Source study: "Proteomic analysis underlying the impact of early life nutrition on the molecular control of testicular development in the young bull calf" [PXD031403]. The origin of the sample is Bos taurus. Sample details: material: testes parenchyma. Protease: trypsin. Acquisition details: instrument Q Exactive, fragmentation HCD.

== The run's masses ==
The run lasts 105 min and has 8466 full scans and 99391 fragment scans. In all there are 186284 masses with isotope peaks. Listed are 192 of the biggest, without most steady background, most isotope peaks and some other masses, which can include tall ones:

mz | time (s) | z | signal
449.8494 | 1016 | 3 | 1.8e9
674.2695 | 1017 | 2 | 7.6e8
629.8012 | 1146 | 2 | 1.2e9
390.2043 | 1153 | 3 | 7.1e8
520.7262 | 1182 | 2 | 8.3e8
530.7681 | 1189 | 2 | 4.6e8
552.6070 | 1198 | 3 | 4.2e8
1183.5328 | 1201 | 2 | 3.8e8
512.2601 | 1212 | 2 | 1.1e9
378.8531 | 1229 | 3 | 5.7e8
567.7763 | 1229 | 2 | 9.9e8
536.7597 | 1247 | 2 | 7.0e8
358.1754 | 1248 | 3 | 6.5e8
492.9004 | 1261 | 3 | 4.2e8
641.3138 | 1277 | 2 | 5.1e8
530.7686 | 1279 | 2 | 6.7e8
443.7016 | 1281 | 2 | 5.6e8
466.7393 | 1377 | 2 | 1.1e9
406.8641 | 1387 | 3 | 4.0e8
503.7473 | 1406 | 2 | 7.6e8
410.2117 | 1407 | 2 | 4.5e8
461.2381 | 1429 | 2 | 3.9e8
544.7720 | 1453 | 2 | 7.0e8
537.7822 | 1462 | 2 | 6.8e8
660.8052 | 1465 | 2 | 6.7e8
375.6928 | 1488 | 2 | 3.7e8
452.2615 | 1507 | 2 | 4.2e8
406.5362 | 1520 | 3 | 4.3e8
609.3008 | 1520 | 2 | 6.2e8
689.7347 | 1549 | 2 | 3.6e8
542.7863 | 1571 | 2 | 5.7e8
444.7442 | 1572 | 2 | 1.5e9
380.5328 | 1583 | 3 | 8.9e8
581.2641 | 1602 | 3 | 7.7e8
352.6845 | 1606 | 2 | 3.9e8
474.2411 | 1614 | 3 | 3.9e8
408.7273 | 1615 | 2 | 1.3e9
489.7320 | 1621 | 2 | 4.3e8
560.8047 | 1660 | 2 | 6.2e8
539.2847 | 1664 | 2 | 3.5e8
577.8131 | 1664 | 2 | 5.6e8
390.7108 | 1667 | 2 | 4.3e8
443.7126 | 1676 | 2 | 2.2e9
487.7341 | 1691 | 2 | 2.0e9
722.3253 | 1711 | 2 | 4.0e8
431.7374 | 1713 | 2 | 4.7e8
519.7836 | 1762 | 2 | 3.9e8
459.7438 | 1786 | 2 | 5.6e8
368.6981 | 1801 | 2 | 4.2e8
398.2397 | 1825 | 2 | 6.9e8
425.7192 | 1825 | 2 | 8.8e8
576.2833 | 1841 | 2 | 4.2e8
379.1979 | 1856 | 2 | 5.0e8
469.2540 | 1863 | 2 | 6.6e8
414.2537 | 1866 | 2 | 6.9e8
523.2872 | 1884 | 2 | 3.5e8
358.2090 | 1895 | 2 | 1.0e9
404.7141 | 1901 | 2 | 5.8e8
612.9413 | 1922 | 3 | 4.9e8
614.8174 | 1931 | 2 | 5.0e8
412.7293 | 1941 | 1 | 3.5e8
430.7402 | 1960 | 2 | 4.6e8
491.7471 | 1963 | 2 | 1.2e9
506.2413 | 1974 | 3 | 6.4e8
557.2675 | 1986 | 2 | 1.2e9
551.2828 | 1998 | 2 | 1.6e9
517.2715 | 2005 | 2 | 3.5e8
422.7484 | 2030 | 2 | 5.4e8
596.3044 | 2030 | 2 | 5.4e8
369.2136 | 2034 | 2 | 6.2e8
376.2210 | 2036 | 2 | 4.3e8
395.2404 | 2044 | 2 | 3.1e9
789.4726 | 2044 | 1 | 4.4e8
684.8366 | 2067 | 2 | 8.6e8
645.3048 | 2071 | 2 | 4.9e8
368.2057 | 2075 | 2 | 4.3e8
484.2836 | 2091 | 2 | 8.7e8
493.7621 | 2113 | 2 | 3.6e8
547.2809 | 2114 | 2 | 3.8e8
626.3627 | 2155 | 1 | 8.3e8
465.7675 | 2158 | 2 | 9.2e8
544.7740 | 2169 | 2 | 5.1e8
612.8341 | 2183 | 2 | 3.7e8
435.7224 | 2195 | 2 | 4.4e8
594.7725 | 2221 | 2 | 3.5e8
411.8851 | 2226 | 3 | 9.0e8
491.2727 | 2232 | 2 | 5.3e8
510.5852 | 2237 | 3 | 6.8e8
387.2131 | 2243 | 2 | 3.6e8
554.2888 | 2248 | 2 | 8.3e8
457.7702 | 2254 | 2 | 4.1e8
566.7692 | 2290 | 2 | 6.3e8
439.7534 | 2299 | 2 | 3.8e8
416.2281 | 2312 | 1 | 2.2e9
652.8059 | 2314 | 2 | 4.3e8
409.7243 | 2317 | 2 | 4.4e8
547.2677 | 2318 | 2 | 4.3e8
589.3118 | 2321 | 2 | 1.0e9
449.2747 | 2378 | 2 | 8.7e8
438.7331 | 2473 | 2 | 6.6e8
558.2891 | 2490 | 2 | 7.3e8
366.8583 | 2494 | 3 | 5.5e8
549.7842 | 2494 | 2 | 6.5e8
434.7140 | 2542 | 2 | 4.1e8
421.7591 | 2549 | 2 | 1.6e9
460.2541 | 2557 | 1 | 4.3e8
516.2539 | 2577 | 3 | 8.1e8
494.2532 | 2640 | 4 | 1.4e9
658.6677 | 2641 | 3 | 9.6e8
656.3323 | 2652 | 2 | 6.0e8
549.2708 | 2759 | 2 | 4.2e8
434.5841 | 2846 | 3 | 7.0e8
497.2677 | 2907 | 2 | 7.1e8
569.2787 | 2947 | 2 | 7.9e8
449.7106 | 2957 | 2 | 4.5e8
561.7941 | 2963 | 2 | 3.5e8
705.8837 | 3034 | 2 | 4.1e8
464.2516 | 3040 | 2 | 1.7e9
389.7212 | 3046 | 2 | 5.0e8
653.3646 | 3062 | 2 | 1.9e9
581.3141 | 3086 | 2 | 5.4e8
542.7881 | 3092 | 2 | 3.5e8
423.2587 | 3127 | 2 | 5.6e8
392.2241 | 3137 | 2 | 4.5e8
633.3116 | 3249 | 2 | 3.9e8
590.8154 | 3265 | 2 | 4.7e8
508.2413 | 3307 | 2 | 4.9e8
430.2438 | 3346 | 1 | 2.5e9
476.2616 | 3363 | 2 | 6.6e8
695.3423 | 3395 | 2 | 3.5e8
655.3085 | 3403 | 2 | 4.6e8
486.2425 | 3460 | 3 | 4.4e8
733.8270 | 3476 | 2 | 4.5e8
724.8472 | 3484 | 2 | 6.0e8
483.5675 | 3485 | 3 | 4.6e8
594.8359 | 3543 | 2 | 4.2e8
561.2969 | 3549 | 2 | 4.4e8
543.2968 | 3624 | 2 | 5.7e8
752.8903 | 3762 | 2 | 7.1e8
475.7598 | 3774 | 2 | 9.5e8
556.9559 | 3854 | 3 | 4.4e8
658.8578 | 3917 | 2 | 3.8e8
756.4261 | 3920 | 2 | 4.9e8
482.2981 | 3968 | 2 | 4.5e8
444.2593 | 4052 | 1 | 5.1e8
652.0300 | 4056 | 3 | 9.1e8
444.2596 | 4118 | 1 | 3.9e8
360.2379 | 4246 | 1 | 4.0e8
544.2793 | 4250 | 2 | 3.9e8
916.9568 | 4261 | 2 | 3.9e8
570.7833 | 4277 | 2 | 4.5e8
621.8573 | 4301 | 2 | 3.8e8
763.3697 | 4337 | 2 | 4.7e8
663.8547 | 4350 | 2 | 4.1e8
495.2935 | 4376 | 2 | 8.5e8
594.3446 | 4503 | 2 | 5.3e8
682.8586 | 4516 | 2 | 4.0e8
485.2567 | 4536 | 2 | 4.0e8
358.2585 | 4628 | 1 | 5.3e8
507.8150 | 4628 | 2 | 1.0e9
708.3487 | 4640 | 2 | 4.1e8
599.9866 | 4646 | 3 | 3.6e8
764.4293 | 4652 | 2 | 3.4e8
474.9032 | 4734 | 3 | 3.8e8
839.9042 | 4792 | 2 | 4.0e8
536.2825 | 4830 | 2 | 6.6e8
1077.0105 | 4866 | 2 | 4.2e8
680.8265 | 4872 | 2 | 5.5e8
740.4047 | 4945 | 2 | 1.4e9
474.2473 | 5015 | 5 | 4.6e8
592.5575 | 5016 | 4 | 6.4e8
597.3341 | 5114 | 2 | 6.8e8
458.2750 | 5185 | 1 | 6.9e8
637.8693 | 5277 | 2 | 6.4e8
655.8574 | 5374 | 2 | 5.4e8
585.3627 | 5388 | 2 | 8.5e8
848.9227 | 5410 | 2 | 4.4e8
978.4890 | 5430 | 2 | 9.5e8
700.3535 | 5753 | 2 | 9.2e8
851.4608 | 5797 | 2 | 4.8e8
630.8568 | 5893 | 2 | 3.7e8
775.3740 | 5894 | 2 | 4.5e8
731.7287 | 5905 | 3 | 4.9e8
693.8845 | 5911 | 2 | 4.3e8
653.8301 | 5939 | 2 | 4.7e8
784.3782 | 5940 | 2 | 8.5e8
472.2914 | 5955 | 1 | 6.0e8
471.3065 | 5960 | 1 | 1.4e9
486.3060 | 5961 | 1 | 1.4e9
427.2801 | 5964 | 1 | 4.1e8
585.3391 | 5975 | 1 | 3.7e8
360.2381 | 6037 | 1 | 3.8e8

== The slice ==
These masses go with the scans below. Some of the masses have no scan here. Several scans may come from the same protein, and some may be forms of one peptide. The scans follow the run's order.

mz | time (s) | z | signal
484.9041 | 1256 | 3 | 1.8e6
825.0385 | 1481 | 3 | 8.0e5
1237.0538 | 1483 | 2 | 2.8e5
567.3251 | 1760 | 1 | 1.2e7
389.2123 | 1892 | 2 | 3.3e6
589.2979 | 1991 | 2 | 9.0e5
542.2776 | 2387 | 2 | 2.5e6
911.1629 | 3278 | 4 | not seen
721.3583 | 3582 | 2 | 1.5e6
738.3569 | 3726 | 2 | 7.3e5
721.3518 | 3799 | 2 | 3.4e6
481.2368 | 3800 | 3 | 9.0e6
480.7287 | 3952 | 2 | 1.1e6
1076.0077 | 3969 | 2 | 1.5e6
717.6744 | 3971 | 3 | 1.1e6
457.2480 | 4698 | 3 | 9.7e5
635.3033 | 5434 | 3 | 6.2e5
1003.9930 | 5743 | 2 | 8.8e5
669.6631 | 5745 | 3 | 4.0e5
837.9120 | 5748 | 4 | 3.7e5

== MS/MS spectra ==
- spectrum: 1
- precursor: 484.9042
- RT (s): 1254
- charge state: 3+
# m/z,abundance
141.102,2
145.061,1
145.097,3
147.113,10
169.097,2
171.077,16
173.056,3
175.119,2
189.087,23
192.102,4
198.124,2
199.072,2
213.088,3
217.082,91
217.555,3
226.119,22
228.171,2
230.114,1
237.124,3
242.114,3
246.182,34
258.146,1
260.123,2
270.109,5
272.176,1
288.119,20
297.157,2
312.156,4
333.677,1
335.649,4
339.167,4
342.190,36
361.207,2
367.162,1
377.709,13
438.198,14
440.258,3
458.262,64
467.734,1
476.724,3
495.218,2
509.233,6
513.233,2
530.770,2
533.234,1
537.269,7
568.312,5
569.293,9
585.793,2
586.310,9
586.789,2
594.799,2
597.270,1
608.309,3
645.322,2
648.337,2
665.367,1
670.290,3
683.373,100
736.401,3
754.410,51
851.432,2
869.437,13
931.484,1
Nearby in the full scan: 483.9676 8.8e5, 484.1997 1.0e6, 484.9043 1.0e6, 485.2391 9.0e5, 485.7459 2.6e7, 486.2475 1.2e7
Candidates:
- YTQEEEQRLEK - 0.90
Source protein: ITPR interacting domain containing 2 (ITPRID2, A0A3Q1LNI4)
Matched peaks: [(147.113, "y1 +K"), (931.484, "y7"), (530.770, "y8 2+ +E"), (594.799, "y9 2+ +Q"), (645.322, "y10 2+ +T"), (258.146, "y2-H2O"), (585.793, "y9-H2O 2+"), (237.124, "a2")]
Likely co-fragmented peptide: TDAPQPDVK, charge 2, m/z 485.75; its peaks: b2 217.082, y2 246.182, b3 288.119, y3 361.207, y4 458.262, b5 513.233, y6 683.373, y7 754.410, y8 869.437

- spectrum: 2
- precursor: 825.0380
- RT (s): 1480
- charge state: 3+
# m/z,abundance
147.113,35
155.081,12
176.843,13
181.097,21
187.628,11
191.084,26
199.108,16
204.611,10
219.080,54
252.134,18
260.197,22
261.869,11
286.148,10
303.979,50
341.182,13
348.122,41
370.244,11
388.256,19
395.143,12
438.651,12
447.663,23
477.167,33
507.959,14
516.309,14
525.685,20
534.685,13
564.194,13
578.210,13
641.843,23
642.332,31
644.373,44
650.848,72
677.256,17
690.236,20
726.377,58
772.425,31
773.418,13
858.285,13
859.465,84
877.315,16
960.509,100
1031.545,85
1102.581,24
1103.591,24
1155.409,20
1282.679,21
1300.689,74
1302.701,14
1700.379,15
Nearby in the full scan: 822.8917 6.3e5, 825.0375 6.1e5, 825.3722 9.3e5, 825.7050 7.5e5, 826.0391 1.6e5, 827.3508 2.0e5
Candidates:
- M[Oxidation]AEESSSSSSSSPTAATSQQQQLK - 0.99
Source protein: Cullin-4B (CUL4B, A0A3Q1LKZ4)
Matched peaks: [(147.113, "y1 +K"), (260.197, "y2 +L"), (388.256, "y3 +Q"), (516.309, "y4 +Q"), (644.373, "y5 +Q"), (772.425, "y6 +Q"), (859.465, "y7 +S"), (960.509, "y8 +T"), (1031.545, "y9 +A"), (1102.581, "y10 +A"), (1300.689, "y12 +PT"), (650.848, "y12 2+"), (219.080, "b2 +M[Oxidation]A"), (348.122, "b3 +E"), (477.167, "b4 +E"), (564.194, "b5 +S"), (370.244, "y3-H2O"), (1282.679, "y12-H2O"), (641.843, "y12-H2O 2+"), (642.332, "y12-NH3 2+"), (155.081, "b2-CH4SO"), (1155.409, "b12-H2O"), (191.084, "a2"), (181.097, "PT-H2O internal"), (199.108, "PT internal"), (341.182, "PTAA internal"), (1103.591, "y10 isotope")]

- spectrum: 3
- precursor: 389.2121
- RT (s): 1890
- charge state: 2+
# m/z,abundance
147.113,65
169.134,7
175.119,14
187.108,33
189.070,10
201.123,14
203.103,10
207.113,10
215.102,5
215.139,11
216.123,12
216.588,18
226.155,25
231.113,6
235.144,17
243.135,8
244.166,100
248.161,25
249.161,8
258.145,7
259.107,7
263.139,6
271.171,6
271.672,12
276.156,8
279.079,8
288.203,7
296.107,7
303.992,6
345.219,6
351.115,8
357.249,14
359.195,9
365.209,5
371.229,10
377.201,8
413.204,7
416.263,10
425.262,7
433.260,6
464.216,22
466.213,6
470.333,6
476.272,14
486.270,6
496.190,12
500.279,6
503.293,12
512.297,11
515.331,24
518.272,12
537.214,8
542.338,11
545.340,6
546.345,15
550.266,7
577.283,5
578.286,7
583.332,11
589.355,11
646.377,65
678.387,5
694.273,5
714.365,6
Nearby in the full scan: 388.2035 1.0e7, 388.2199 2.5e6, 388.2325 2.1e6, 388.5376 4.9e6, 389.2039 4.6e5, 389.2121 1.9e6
Candidates:
- MGLVETK - 0.99
Source protein: AU RNA binding methylglutaconyl-CoA hydratase (AUH, A0AAA9RTD6)
Matched peaks: [(147.113, "y1 +K"), (248.161, "y2 +T"), (377.201, "y3 +E"), (476.272, "y4 +V"), (589.355, "y5 +L"), (646.377, "y6 +G"), (189.070, "b2 +MG"), (359.195, "y3-H2O")]

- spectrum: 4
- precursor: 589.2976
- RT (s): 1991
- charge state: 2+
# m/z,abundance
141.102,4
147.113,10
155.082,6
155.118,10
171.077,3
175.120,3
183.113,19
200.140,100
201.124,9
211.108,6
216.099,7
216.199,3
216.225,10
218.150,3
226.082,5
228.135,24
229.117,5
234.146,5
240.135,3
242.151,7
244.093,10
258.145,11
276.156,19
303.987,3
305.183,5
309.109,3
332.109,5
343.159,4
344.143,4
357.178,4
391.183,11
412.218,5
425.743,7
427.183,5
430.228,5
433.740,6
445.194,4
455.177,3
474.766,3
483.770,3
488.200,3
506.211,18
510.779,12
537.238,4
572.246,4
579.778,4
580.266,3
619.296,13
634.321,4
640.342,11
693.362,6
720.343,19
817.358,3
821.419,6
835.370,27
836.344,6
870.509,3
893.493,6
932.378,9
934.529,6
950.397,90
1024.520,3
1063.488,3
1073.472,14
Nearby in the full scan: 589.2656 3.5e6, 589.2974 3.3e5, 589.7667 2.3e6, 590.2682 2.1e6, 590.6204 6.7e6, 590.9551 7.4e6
Candidates:
- NELQM[Oxidation]QLASK - 0.90
Source protein: Rho-associated protein kinase (ROCK1, F1MF50)
Matched peaks: [(147.113, "y1 +K"), (234.146, "y2 +S"), (305.183, "y3 +A"), (693.362, "y6 +M[Oxidation]QL"), (821.419, "y7 +Q"), (244.093, "b2 +NE"), (357.178, "b3 +L"), (870.509, "y8-CH4SO"), (226.082, "b2-H2O"), (216.099, "a2")]
Likely co-fragmented peptide: NLDDTIDDEK, charge 2, m/z 589.26; its peaks: b2 228.135, y2 276.156, b3 343.159, y3 391.183, y4 506.211, y5 619.296, y6 720.343, y7 835.370, y8 950.397, y9 1063.488

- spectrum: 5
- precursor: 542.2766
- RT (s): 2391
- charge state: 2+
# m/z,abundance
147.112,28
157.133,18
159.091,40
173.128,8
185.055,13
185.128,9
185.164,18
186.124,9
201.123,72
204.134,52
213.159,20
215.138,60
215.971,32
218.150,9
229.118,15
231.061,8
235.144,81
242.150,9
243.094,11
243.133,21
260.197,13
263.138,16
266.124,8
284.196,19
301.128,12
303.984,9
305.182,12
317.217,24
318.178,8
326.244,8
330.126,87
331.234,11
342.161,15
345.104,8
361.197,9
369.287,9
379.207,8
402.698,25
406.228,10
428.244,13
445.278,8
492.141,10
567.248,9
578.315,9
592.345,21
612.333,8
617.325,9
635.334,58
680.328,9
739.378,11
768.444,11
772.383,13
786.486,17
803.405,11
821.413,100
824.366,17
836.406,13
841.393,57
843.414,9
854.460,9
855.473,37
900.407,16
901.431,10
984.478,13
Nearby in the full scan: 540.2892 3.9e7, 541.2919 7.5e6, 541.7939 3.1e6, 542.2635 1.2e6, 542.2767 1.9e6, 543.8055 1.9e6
Candidates:
- VYWGTATTGK - 0.99
Source protein: Tyrosine--tRNA ligase, cytoplasmic (YARS1, Q29465)
Matched peaks: [(147.112, "y1 +K"), (204.134, "y2 +G"), (305.182, "y3 +T"), (406.228, "y4 +T"), (578.315, "y6 +TA"), (635.334, "y7 +G"), (821.413, "y8 +W"), (984.478, "y9 +Y"), (263.138, "b2 +VY"), (186.124, "y2-H2O"), (617.325, "y7-H2O"), (803.405, "y8-H2O"), (402.698, "y8-NH3 2+"), (235.144, "a2"), (159.091, "Imm-W")]

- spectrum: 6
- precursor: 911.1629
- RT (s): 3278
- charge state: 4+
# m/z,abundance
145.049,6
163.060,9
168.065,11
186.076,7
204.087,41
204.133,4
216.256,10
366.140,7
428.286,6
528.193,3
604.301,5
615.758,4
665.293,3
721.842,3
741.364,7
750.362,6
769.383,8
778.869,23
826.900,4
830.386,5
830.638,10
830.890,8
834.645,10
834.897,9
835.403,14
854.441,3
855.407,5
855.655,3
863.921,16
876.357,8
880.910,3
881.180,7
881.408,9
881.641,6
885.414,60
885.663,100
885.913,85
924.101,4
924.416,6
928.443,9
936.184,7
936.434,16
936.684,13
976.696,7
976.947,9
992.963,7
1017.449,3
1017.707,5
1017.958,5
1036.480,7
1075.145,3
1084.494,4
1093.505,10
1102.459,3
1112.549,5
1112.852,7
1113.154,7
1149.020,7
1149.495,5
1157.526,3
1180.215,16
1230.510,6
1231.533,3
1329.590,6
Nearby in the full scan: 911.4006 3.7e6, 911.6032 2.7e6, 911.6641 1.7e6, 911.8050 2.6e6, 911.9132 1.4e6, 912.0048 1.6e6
Candidates:
- EVSQQRAEEFSEAQDMYYLETSAKESDNVEK picked at isotope +1 - 0.25
Source protein: Ras-related protein Rab-30 (RAB30, Q17QB7), if the peptide is right
Matched peaks: [(604.301, "y5"), (928.443, "b8")]

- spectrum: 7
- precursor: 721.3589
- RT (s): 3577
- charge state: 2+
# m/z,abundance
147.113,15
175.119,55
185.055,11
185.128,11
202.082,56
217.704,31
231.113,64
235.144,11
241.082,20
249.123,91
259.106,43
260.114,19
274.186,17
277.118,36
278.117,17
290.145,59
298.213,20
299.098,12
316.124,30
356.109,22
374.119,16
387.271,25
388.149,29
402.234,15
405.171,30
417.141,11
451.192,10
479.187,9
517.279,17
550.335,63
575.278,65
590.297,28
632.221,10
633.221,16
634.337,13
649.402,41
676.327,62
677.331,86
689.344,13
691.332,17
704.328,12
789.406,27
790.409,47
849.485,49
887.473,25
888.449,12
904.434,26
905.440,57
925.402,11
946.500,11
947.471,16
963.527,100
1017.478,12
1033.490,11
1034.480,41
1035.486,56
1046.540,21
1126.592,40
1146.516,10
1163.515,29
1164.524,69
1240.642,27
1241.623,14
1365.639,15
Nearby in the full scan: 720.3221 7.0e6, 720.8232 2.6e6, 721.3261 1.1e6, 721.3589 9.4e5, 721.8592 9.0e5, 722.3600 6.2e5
Candidates:
- SNNYNEAVYLVR - 0.99
Source protein: Nuclear cap binding protein subunit 1 (NCBP1, A0AAA9RYB6)
Matched peaks: [(175.119, "y1 +R"), (274.186, "y2 +V"), (387.271, "y3 +L"), (550.335, "y4 +Y"), (649.402, "y5 +V"), (849.485, "y7 +EA"), (963.527, "y8 +N"), (1126.592, "y9 +Y"), (1240.642, "y10 +N"), (202.082, "b2 +SN"), (316.124, "b3 +N"), (479.187, "b4 +Y"), (946.500, "y8-NH3"), (185.055, "b2-NH3"), (299.098, "b3-NH3"), (451.192, "a4")]
Likely co-fragmented peptide: EFEEDLTGIDDR, charge 2, m/z 719.82; its peaks: b2 277.118, y2 290.145, y3 405.171, y5 575.278, y6 676.327, y7 789.406, y8 904.434

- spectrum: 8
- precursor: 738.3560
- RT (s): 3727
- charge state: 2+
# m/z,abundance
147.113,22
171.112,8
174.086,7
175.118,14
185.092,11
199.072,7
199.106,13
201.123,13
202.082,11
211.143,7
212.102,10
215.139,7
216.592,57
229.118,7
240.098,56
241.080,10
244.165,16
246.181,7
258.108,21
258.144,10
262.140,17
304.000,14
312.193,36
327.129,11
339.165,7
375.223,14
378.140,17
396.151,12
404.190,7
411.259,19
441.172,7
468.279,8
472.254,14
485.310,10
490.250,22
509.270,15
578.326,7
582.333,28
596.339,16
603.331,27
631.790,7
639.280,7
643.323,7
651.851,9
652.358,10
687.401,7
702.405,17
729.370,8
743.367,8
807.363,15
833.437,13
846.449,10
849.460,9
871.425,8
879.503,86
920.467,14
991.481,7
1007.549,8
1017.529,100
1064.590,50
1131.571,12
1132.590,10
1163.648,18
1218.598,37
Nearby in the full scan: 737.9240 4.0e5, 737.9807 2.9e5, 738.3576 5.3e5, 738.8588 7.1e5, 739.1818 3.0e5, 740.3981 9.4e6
Candidates:
- EQSNPSMVLDIDK - 0.99
Source protein: Rho-associated protein kinase (ROCK1, F1MF50)
Matched peaks: [(147.113, "y1 +K"), (262.140, "y2 +D"), (375.223, "y3 +I"), (490.250, "y4 +D"), (603.331, "y5 +L"), (702.405, "y6 +V"), (833.437, "y7 +M"), (920.467, "y8 +S"), (1017.529, "y9 +P"), (509.270, "y9 2+"), (1131.571, "y10 +N"), (1218.598, "y11 +S"), (258.108, "b2 +EQ"), (240.098, "b2-H2O"), (241.080, "b2-NH3"), (327.129, "b3-H2O"), (441.172, "b4-H2O")]
Likely co-fragmented peptide: TPIVGQPSIPGGPVR, charge 2, m/z 737.92; its peaks: y1 175.118, b2 199.106, b3 312.193, b4 411.259, b5 468.279, y6 582.333, b6 596.339, y9 879.503, y11 1064.590, y12 1163.648

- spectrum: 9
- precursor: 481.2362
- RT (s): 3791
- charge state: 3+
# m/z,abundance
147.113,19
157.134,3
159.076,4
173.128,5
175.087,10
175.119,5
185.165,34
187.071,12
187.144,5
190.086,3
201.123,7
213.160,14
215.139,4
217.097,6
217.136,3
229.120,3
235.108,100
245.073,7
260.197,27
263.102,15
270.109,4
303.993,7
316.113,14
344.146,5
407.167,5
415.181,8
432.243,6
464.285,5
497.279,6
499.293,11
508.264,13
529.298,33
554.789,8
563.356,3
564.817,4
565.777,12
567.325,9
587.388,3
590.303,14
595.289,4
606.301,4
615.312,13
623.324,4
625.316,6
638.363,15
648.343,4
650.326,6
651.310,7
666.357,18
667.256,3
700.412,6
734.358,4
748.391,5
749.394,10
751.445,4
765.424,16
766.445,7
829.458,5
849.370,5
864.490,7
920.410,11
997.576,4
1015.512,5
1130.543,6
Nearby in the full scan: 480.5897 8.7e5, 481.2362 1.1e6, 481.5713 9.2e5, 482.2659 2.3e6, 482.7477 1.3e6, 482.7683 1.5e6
Candidates:
- DFADEVVHPGDLK - 0.99
Source protein: Tyrosine--tRNA ligase, cytoplasmic (YARS1, Q29465)
Matched peaks: [(147.113, "y1 +K"), (260.197, "y2 +L"), (432.243, "y4 +GD"), (529.298, "y5 +P"), (666.357, "y6 +H"), (765.424, "y7 +V"), (864.490, "y8 +V"), (497.279, "y9 2+ +E"), (554.789, "y10 2+ +D"), (590.303, "y11 2+ +A"), (263.102, "b2 +DF"), (648.343, "y6-H2O"), (748.391, "y7-NH3"), (235.108, "a2"), (159.076, "AD-CO internal"), (187.071, "AD internal"), (201.123, "EV-CO internal"), (229.120, "EV internal"), (270.109, "PGD internal"), (316.113, "ADE internal"), (344.146, "DEV internal"), (407.167, "HPGD internal"), (415.181, "ADEV internal")]
Likely co-fragmented peptide: VLVDGEEHVGFLK, charge 3, m/z 481.26; its peaks: b2 213.160, y4 464.285, y5 563.356, y6 700.412, y7 829.458, y10 1130.543

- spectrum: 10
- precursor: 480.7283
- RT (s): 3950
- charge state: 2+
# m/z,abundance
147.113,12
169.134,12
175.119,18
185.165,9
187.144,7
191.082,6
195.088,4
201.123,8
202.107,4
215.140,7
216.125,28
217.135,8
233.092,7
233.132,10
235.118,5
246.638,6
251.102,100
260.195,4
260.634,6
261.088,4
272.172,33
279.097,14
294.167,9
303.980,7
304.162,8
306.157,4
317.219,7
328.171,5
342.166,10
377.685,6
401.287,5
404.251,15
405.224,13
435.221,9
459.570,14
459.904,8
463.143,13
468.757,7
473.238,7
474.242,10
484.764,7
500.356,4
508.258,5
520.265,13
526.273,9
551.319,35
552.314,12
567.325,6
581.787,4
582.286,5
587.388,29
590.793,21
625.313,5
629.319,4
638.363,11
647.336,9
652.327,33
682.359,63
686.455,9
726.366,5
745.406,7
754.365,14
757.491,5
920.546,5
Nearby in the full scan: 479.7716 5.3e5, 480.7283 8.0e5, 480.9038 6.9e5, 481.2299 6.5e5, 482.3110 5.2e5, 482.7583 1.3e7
Candidates:
- DYMFSGLK - 0.99
Source protein: Protein XRP2 (RP2, A7Z024)
Matched peaks: [(147.113, "y1 +K"), (260.195, "y2 +L"), (317.219, "y3 +G"), (404.251, "y4 +S"), (551.319, "y5 +F"), (682.359, "y6 +M"), (279.097, "b2 +DY"), (261.088, "b2-H2O"), (251.102, "a2")]
Likely co-fragmented peptide: RHPEYAVSVLLR, charge 3, m/z 480.61; its peaks: y1 175.119, b2 294.167, y3 401.287, y4 500.356, b4 520.265, y5 587.388, y6 686.455, b6 754.365, y7 757.491

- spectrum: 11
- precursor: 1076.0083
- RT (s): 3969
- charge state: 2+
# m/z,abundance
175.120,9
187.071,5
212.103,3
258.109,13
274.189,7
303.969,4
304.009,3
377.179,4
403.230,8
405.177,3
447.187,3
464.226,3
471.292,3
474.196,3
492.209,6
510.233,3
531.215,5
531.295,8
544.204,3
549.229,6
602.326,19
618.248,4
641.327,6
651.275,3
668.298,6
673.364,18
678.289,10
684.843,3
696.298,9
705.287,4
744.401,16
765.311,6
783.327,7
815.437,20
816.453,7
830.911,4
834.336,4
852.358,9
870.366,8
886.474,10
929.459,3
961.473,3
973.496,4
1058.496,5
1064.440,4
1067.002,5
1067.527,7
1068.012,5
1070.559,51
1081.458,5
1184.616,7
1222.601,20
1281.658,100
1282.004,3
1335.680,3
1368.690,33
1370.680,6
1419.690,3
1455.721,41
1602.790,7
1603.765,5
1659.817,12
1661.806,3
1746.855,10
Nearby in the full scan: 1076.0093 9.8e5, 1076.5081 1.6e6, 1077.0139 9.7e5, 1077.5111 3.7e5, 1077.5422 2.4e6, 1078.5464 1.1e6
Candidates:
- GEAFSGFSSPNPSAAAAAQEVR - 0.99
Source protein: Cullin-4B (CUL4B, A0A3Q1LKZ4)
Matched peaks: [(175.120, "y1 +R"), (274.189, "y2 +V"), (403.230, "y3 +E"), (531.295, "y4 +Q"), (602.326, "y5 +A"), (673.364, "y6 +A"), (744.401, "y7 +A"), (815.437, "y8 +A"), (886.474, "y9 +A"), (1070.559, "y11 +PS"), (1281.658, "y13 +PN"), (641.327, "y13 2+"), (1368.690, "y14 +S"), (684.843, "y14 2+"), (1455.721, "y15 +S"), (1602.790, "y16 +F"), (1659.817, "y17 +G"), (1746.855, "y18 +S"), (187.071, "b2 +GE"), (258.109, "b3 +A"), (405.177, "b4 +F"), (492.209, "b5 +S"), (549.229, "b6 +G"), (696.298, "b7 +F"), (783.327, "b8 +S"), (870.366, "b9 +S"), (1081.458, "b11 +PN"), (474.196, "b5-H2O"), (531.215, "b6-H2O"), (678.289, "b7-H2O"), (852.358, "b9-H2O"), (1064.440, "b11-NH3"), (1067.002, "precursor-H2O 2+"), (212.103, "PN internal")]

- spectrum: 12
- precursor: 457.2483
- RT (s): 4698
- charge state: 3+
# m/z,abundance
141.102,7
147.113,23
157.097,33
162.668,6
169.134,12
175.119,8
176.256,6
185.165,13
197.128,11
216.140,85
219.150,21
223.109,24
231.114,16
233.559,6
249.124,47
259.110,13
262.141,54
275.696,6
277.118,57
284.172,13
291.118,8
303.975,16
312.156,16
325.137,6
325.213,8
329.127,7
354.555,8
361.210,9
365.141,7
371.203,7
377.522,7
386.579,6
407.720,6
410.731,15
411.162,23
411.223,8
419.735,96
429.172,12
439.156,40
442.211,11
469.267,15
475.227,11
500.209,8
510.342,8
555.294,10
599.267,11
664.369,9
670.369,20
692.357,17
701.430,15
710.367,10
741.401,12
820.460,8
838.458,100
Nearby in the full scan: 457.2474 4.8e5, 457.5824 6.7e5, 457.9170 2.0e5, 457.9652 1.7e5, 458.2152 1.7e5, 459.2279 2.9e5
Candidates:
- GVEFVPAC[Carbamidomethyl]LLHK - 0.99
Source protein: Surfeit 2 (SURF2, F1MBD5)
Matched peaks: [(147.113, "y1 +K"), (284.172, "y2 +H"), (510.342, "y4 +LL"), (670.369, "y5 +C[Carbamidomethyl]"), (741.401, "y6 +A"), (371.203, "y6 2+"), (838.458, "y7 +P"), (419.735, "y7 2+"), (469.267, "y8 2+ +V"), (157.097, "b2 +GV"), (411.223, "y7-NH3 2+"), (329.127, "PAC[Carbamidomethyl] internal"), (442.211, "PAC[Carbamidomethyl]L internal"), (555.294, "PAC[Carbamidomethyl]LL internal"), (692.357, "PAC[Carbamidomethyl]LLH internal")]

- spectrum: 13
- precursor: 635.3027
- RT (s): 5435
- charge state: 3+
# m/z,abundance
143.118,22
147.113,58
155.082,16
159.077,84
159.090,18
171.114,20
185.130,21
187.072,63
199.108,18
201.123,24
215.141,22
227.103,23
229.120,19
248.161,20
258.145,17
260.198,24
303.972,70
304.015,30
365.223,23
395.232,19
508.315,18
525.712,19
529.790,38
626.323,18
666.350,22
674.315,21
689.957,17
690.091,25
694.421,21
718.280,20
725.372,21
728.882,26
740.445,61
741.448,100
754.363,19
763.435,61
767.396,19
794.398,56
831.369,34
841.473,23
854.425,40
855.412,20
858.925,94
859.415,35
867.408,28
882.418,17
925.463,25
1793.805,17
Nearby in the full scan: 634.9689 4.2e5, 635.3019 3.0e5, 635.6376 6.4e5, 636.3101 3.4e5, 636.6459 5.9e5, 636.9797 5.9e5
Candidates:
- DAEMDRIFASTENYLK picked at isotope +1 - 0.99
Source protein: Nuclear cap binding protein subunit 1 (NCBP1, A0AAA9RYB6)
Matched peaks: [(147.113, "y1 +K"), (260.198, "y2 +L"), (666.350, "y5 +ENY"), (767.396, "y6 +T"), (854.425, "y7 +S"), (925.463, "y8 +A"), (728.882, "y12 2+"), (794.398, "y13 2+ +M"), (858.925, "y14 2+ +E"), (187.072, "b2 +DA"), (718.280, "b6"), (831.369, "b7 +I"), (159.077, "a2")]

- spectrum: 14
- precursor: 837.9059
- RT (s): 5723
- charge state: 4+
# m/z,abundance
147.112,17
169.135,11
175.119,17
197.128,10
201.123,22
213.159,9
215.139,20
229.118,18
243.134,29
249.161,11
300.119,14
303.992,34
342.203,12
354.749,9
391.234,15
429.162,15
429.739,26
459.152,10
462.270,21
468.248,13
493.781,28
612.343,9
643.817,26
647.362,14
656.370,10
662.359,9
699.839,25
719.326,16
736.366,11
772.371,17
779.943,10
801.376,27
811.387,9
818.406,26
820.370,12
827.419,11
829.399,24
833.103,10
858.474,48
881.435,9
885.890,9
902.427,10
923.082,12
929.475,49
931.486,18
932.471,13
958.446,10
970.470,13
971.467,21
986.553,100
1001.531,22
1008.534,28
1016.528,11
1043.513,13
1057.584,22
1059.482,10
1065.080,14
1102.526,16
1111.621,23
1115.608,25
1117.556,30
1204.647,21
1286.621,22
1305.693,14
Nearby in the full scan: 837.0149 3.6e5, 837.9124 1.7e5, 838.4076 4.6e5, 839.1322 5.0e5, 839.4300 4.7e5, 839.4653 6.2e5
Candidates:
- IEVEQALAHPYLEQYYDPSDEPVAEAPFK - 0.90
Source protein: Mitogen-activated protein kinase 1 (MAPK1, P46196)
Matched peaks: [(147.112, "y1 +K"), (391.234, "y3 +PF"), (462.270, "y4 +A"), (662.359, "y6 +AE"), (858.474, "y8 +PV"), (429.739, "y8 2+"), (1102.526, "y10 +DE"), (1286.621, "y12 +PS"), (643.817, "y12 2+"), (243.134, "b2 +IE"), (342.203, "b3 +V"), (970.470, "y9-NH3"), (215.139, "a2"), (300.119, "DPS internal"), (429.162, "PSDE internal"), (468.248, "PVAEA internal")]

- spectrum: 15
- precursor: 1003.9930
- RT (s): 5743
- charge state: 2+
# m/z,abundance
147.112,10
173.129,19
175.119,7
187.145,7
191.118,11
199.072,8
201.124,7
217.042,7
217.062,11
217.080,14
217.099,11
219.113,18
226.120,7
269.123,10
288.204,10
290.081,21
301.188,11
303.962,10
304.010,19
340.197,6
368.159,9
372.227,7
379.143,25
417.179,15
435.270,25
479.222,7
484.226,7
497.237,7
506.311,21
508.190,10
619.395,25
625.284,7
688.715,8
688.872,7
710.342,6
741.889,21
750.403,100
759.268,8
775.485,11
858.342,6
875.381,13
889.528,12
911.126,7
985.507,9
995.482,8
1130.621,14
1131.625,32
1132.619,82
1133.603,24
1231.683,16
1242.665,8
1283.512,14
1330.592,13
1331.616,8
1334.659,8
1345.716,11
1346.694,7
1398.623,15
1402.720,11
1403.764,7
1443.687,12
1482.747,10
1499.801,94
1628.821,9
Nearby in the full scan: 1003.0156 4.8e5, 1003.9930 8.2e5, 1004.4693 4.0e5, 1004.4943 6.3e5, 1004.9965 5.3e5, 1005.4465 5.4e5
Candidates:
- AFC[Carbamidomethyl]EPGNVENNGVLAFIR - 0.99
Source protein: Tyrosine--tRNA ligase, cytoplasmic (YARS1, Q29465)
Matched peaks: [(175.119, "y1 +R"), (288.204, "y2 +I"), (435.270, "y3 +F"), (506.311, "y4 +A"), (619.395, "y5 +L"), (775.485, "y7 +GV"), (889.528, "y8 +N"), (1132.619, "y10 +EN"), (1231.683, "y11 +V"), (1345.716, "y12 +N"), (1499.801, "y14 +PG"), (750.403, "y14 2+"), (1628.821, "y15 +E"), (219.113, "b2 +AF"), (379.143, "b3 +C[Carbamidomethyl]"), (508.190, "b4 +E"), (875.381, "b8"), (741.889, "y14-NH3 2+"), (759.268, "b7-NH3"), (858.342, "b8-NH3"), (191.118, "a2"), (995.482, "precursor-NH3 2+"), (269.123, "PGN internal"), (290.081, "C[Carbamidomethyl]E internal"), (497.237, "PGNVE internal")]

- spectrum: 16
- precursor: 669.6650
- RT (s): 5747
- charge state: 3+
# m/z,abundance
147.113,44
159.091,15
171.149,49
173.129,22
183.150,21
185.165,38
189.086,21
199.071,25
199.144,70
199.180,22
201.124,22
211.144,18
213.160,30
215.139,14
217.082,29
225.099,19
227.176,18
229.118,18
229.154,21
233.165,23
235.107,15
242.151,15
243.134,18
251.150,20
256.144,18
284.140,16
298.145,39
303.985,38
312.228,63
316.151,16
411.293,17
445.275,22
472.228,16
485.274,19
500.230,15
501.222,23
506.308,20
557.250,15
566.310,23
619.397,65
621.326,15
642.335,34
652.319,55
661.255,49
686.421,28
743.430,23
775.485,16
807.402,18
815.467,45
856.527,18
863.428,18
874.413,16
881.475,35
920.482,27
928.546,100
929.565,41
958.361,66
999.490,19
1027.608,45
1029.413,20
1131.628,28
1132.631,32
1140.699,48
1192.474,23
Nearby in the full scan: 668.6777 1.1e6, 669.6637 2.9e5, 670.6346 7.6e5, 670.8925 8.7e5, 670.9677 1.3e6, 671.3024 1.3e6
The same neutral mass as scan 15, in a different charge state and at about the same time. Shared peaks include that scan's y4, y5, y7 and y10.
Candidates:
- AFC[Carbamidomethyl]EPGNVENNGVLAFIR - 0.90
Source protein: Tyrosine--tRNA ligase, cytoplasmic (YARS1, Q29465)
Matched peaks: [(506.308, "y4"), (619.397, "y5 +L"), (775.485, "y7 +GV"), (445.275, "y8 2+ +N"), (1132.631, "y10 +EN")]
Likely co-fragmented peptide: VVLVLELQGLQK, charge 2, m/z 669.92; its peaks: y1 147.113, b2 199.144, b3 312.228, y6 686.421, y7 815.467, y10 1140.699

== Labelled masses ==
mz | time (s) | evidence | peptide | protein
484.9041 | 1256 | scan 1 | YTQEEEQRLEK | ITPRID2
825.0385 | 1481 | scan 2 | M[Oxidation]AEESSSSSSSSPTAATSQQQQLK | CUL4B
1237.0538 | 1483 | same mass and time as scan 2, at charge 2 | M[Oxidation]AEESSSSSSSSPTAATSQQQQLK | CUL4B
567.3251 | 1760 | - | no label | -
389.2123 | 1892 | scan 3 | MGLVETK | AUH
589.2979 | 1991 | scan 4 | NELQM[Oxidation]QLASK | ROCK1
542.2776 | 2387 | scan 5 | VYWGTATTGK | YARS1
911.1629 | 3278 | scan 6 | EVSQQRAEEFSEAQDMYYLETSAKESDNVEK picked at isotope +1 (only a guess) | RAB30, if the peptide is right
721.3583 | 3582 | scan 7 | SNNYNEAVYLVR | NCBP1
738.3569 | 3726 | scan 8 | EQSNPSMVLDIDK | ROCK1
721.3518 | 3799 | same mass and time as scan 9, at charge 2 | DFADEVVHPGDLK | YARS1
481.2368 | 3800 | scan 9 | DFADEVVHPGDLK | YARS1
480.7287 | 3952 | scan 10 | DYMFSGLK | RP2
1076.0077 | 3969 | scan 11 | GEAFSGFSSPNPSAAAAAQEVR | CUL4B
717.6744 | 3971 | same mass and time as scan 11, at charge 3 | GEAFSGFSSPNPSAAAAAQEVR | CUL4B
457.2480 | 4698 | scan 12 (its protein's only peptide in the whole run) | GVEFVPAC[Carbamidomethyl]LLHK | SURF2 (rests on one peptide)
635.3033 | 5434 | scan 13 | DAEMDRIFASTENYLK picked at isotope +1 | NCBP1
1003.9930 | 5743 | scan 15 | AFC[Carbamidomethyl]EPGNVENNGVLAFIR | YARS1
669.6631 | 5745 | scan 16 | AFC[Carbamidomethyl]EPGNVENNGVLAFIR | YARS1
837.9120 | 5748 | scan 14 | IEVEQALAHPYLEQYYDPSDEPVAEAPFK | MAPK1

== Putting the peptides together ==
- Scans 2 and 11: 2 peptides of Cullin-4B (CUL4B, A0A3Q1LKZ4). These scans cover residues 23-44 and 141-164 of its 919 residues.
- Scans 4 and 8: 2 peptides of Rho-associated protein kinase (ROCK1, F1MF50). These scans cover residues 1074-1083 and 1160-1172 of its 1354 residues.
- Scans 5, 9, 15 and 16: 3 peptides of Tyrosine--tRNA ligase, cytoplasmic (YARS1, Q29465). These scans cover residues 38-47, 248-265 and 298-310 of its 528 residues.
- Scans 7 and 13: 2 peptides of Nuclear cap binding protein subunit 1 (NCBP1, A0AAA9RYB6). These scans cover residues 122-133 and 193-208 of its 794 residues.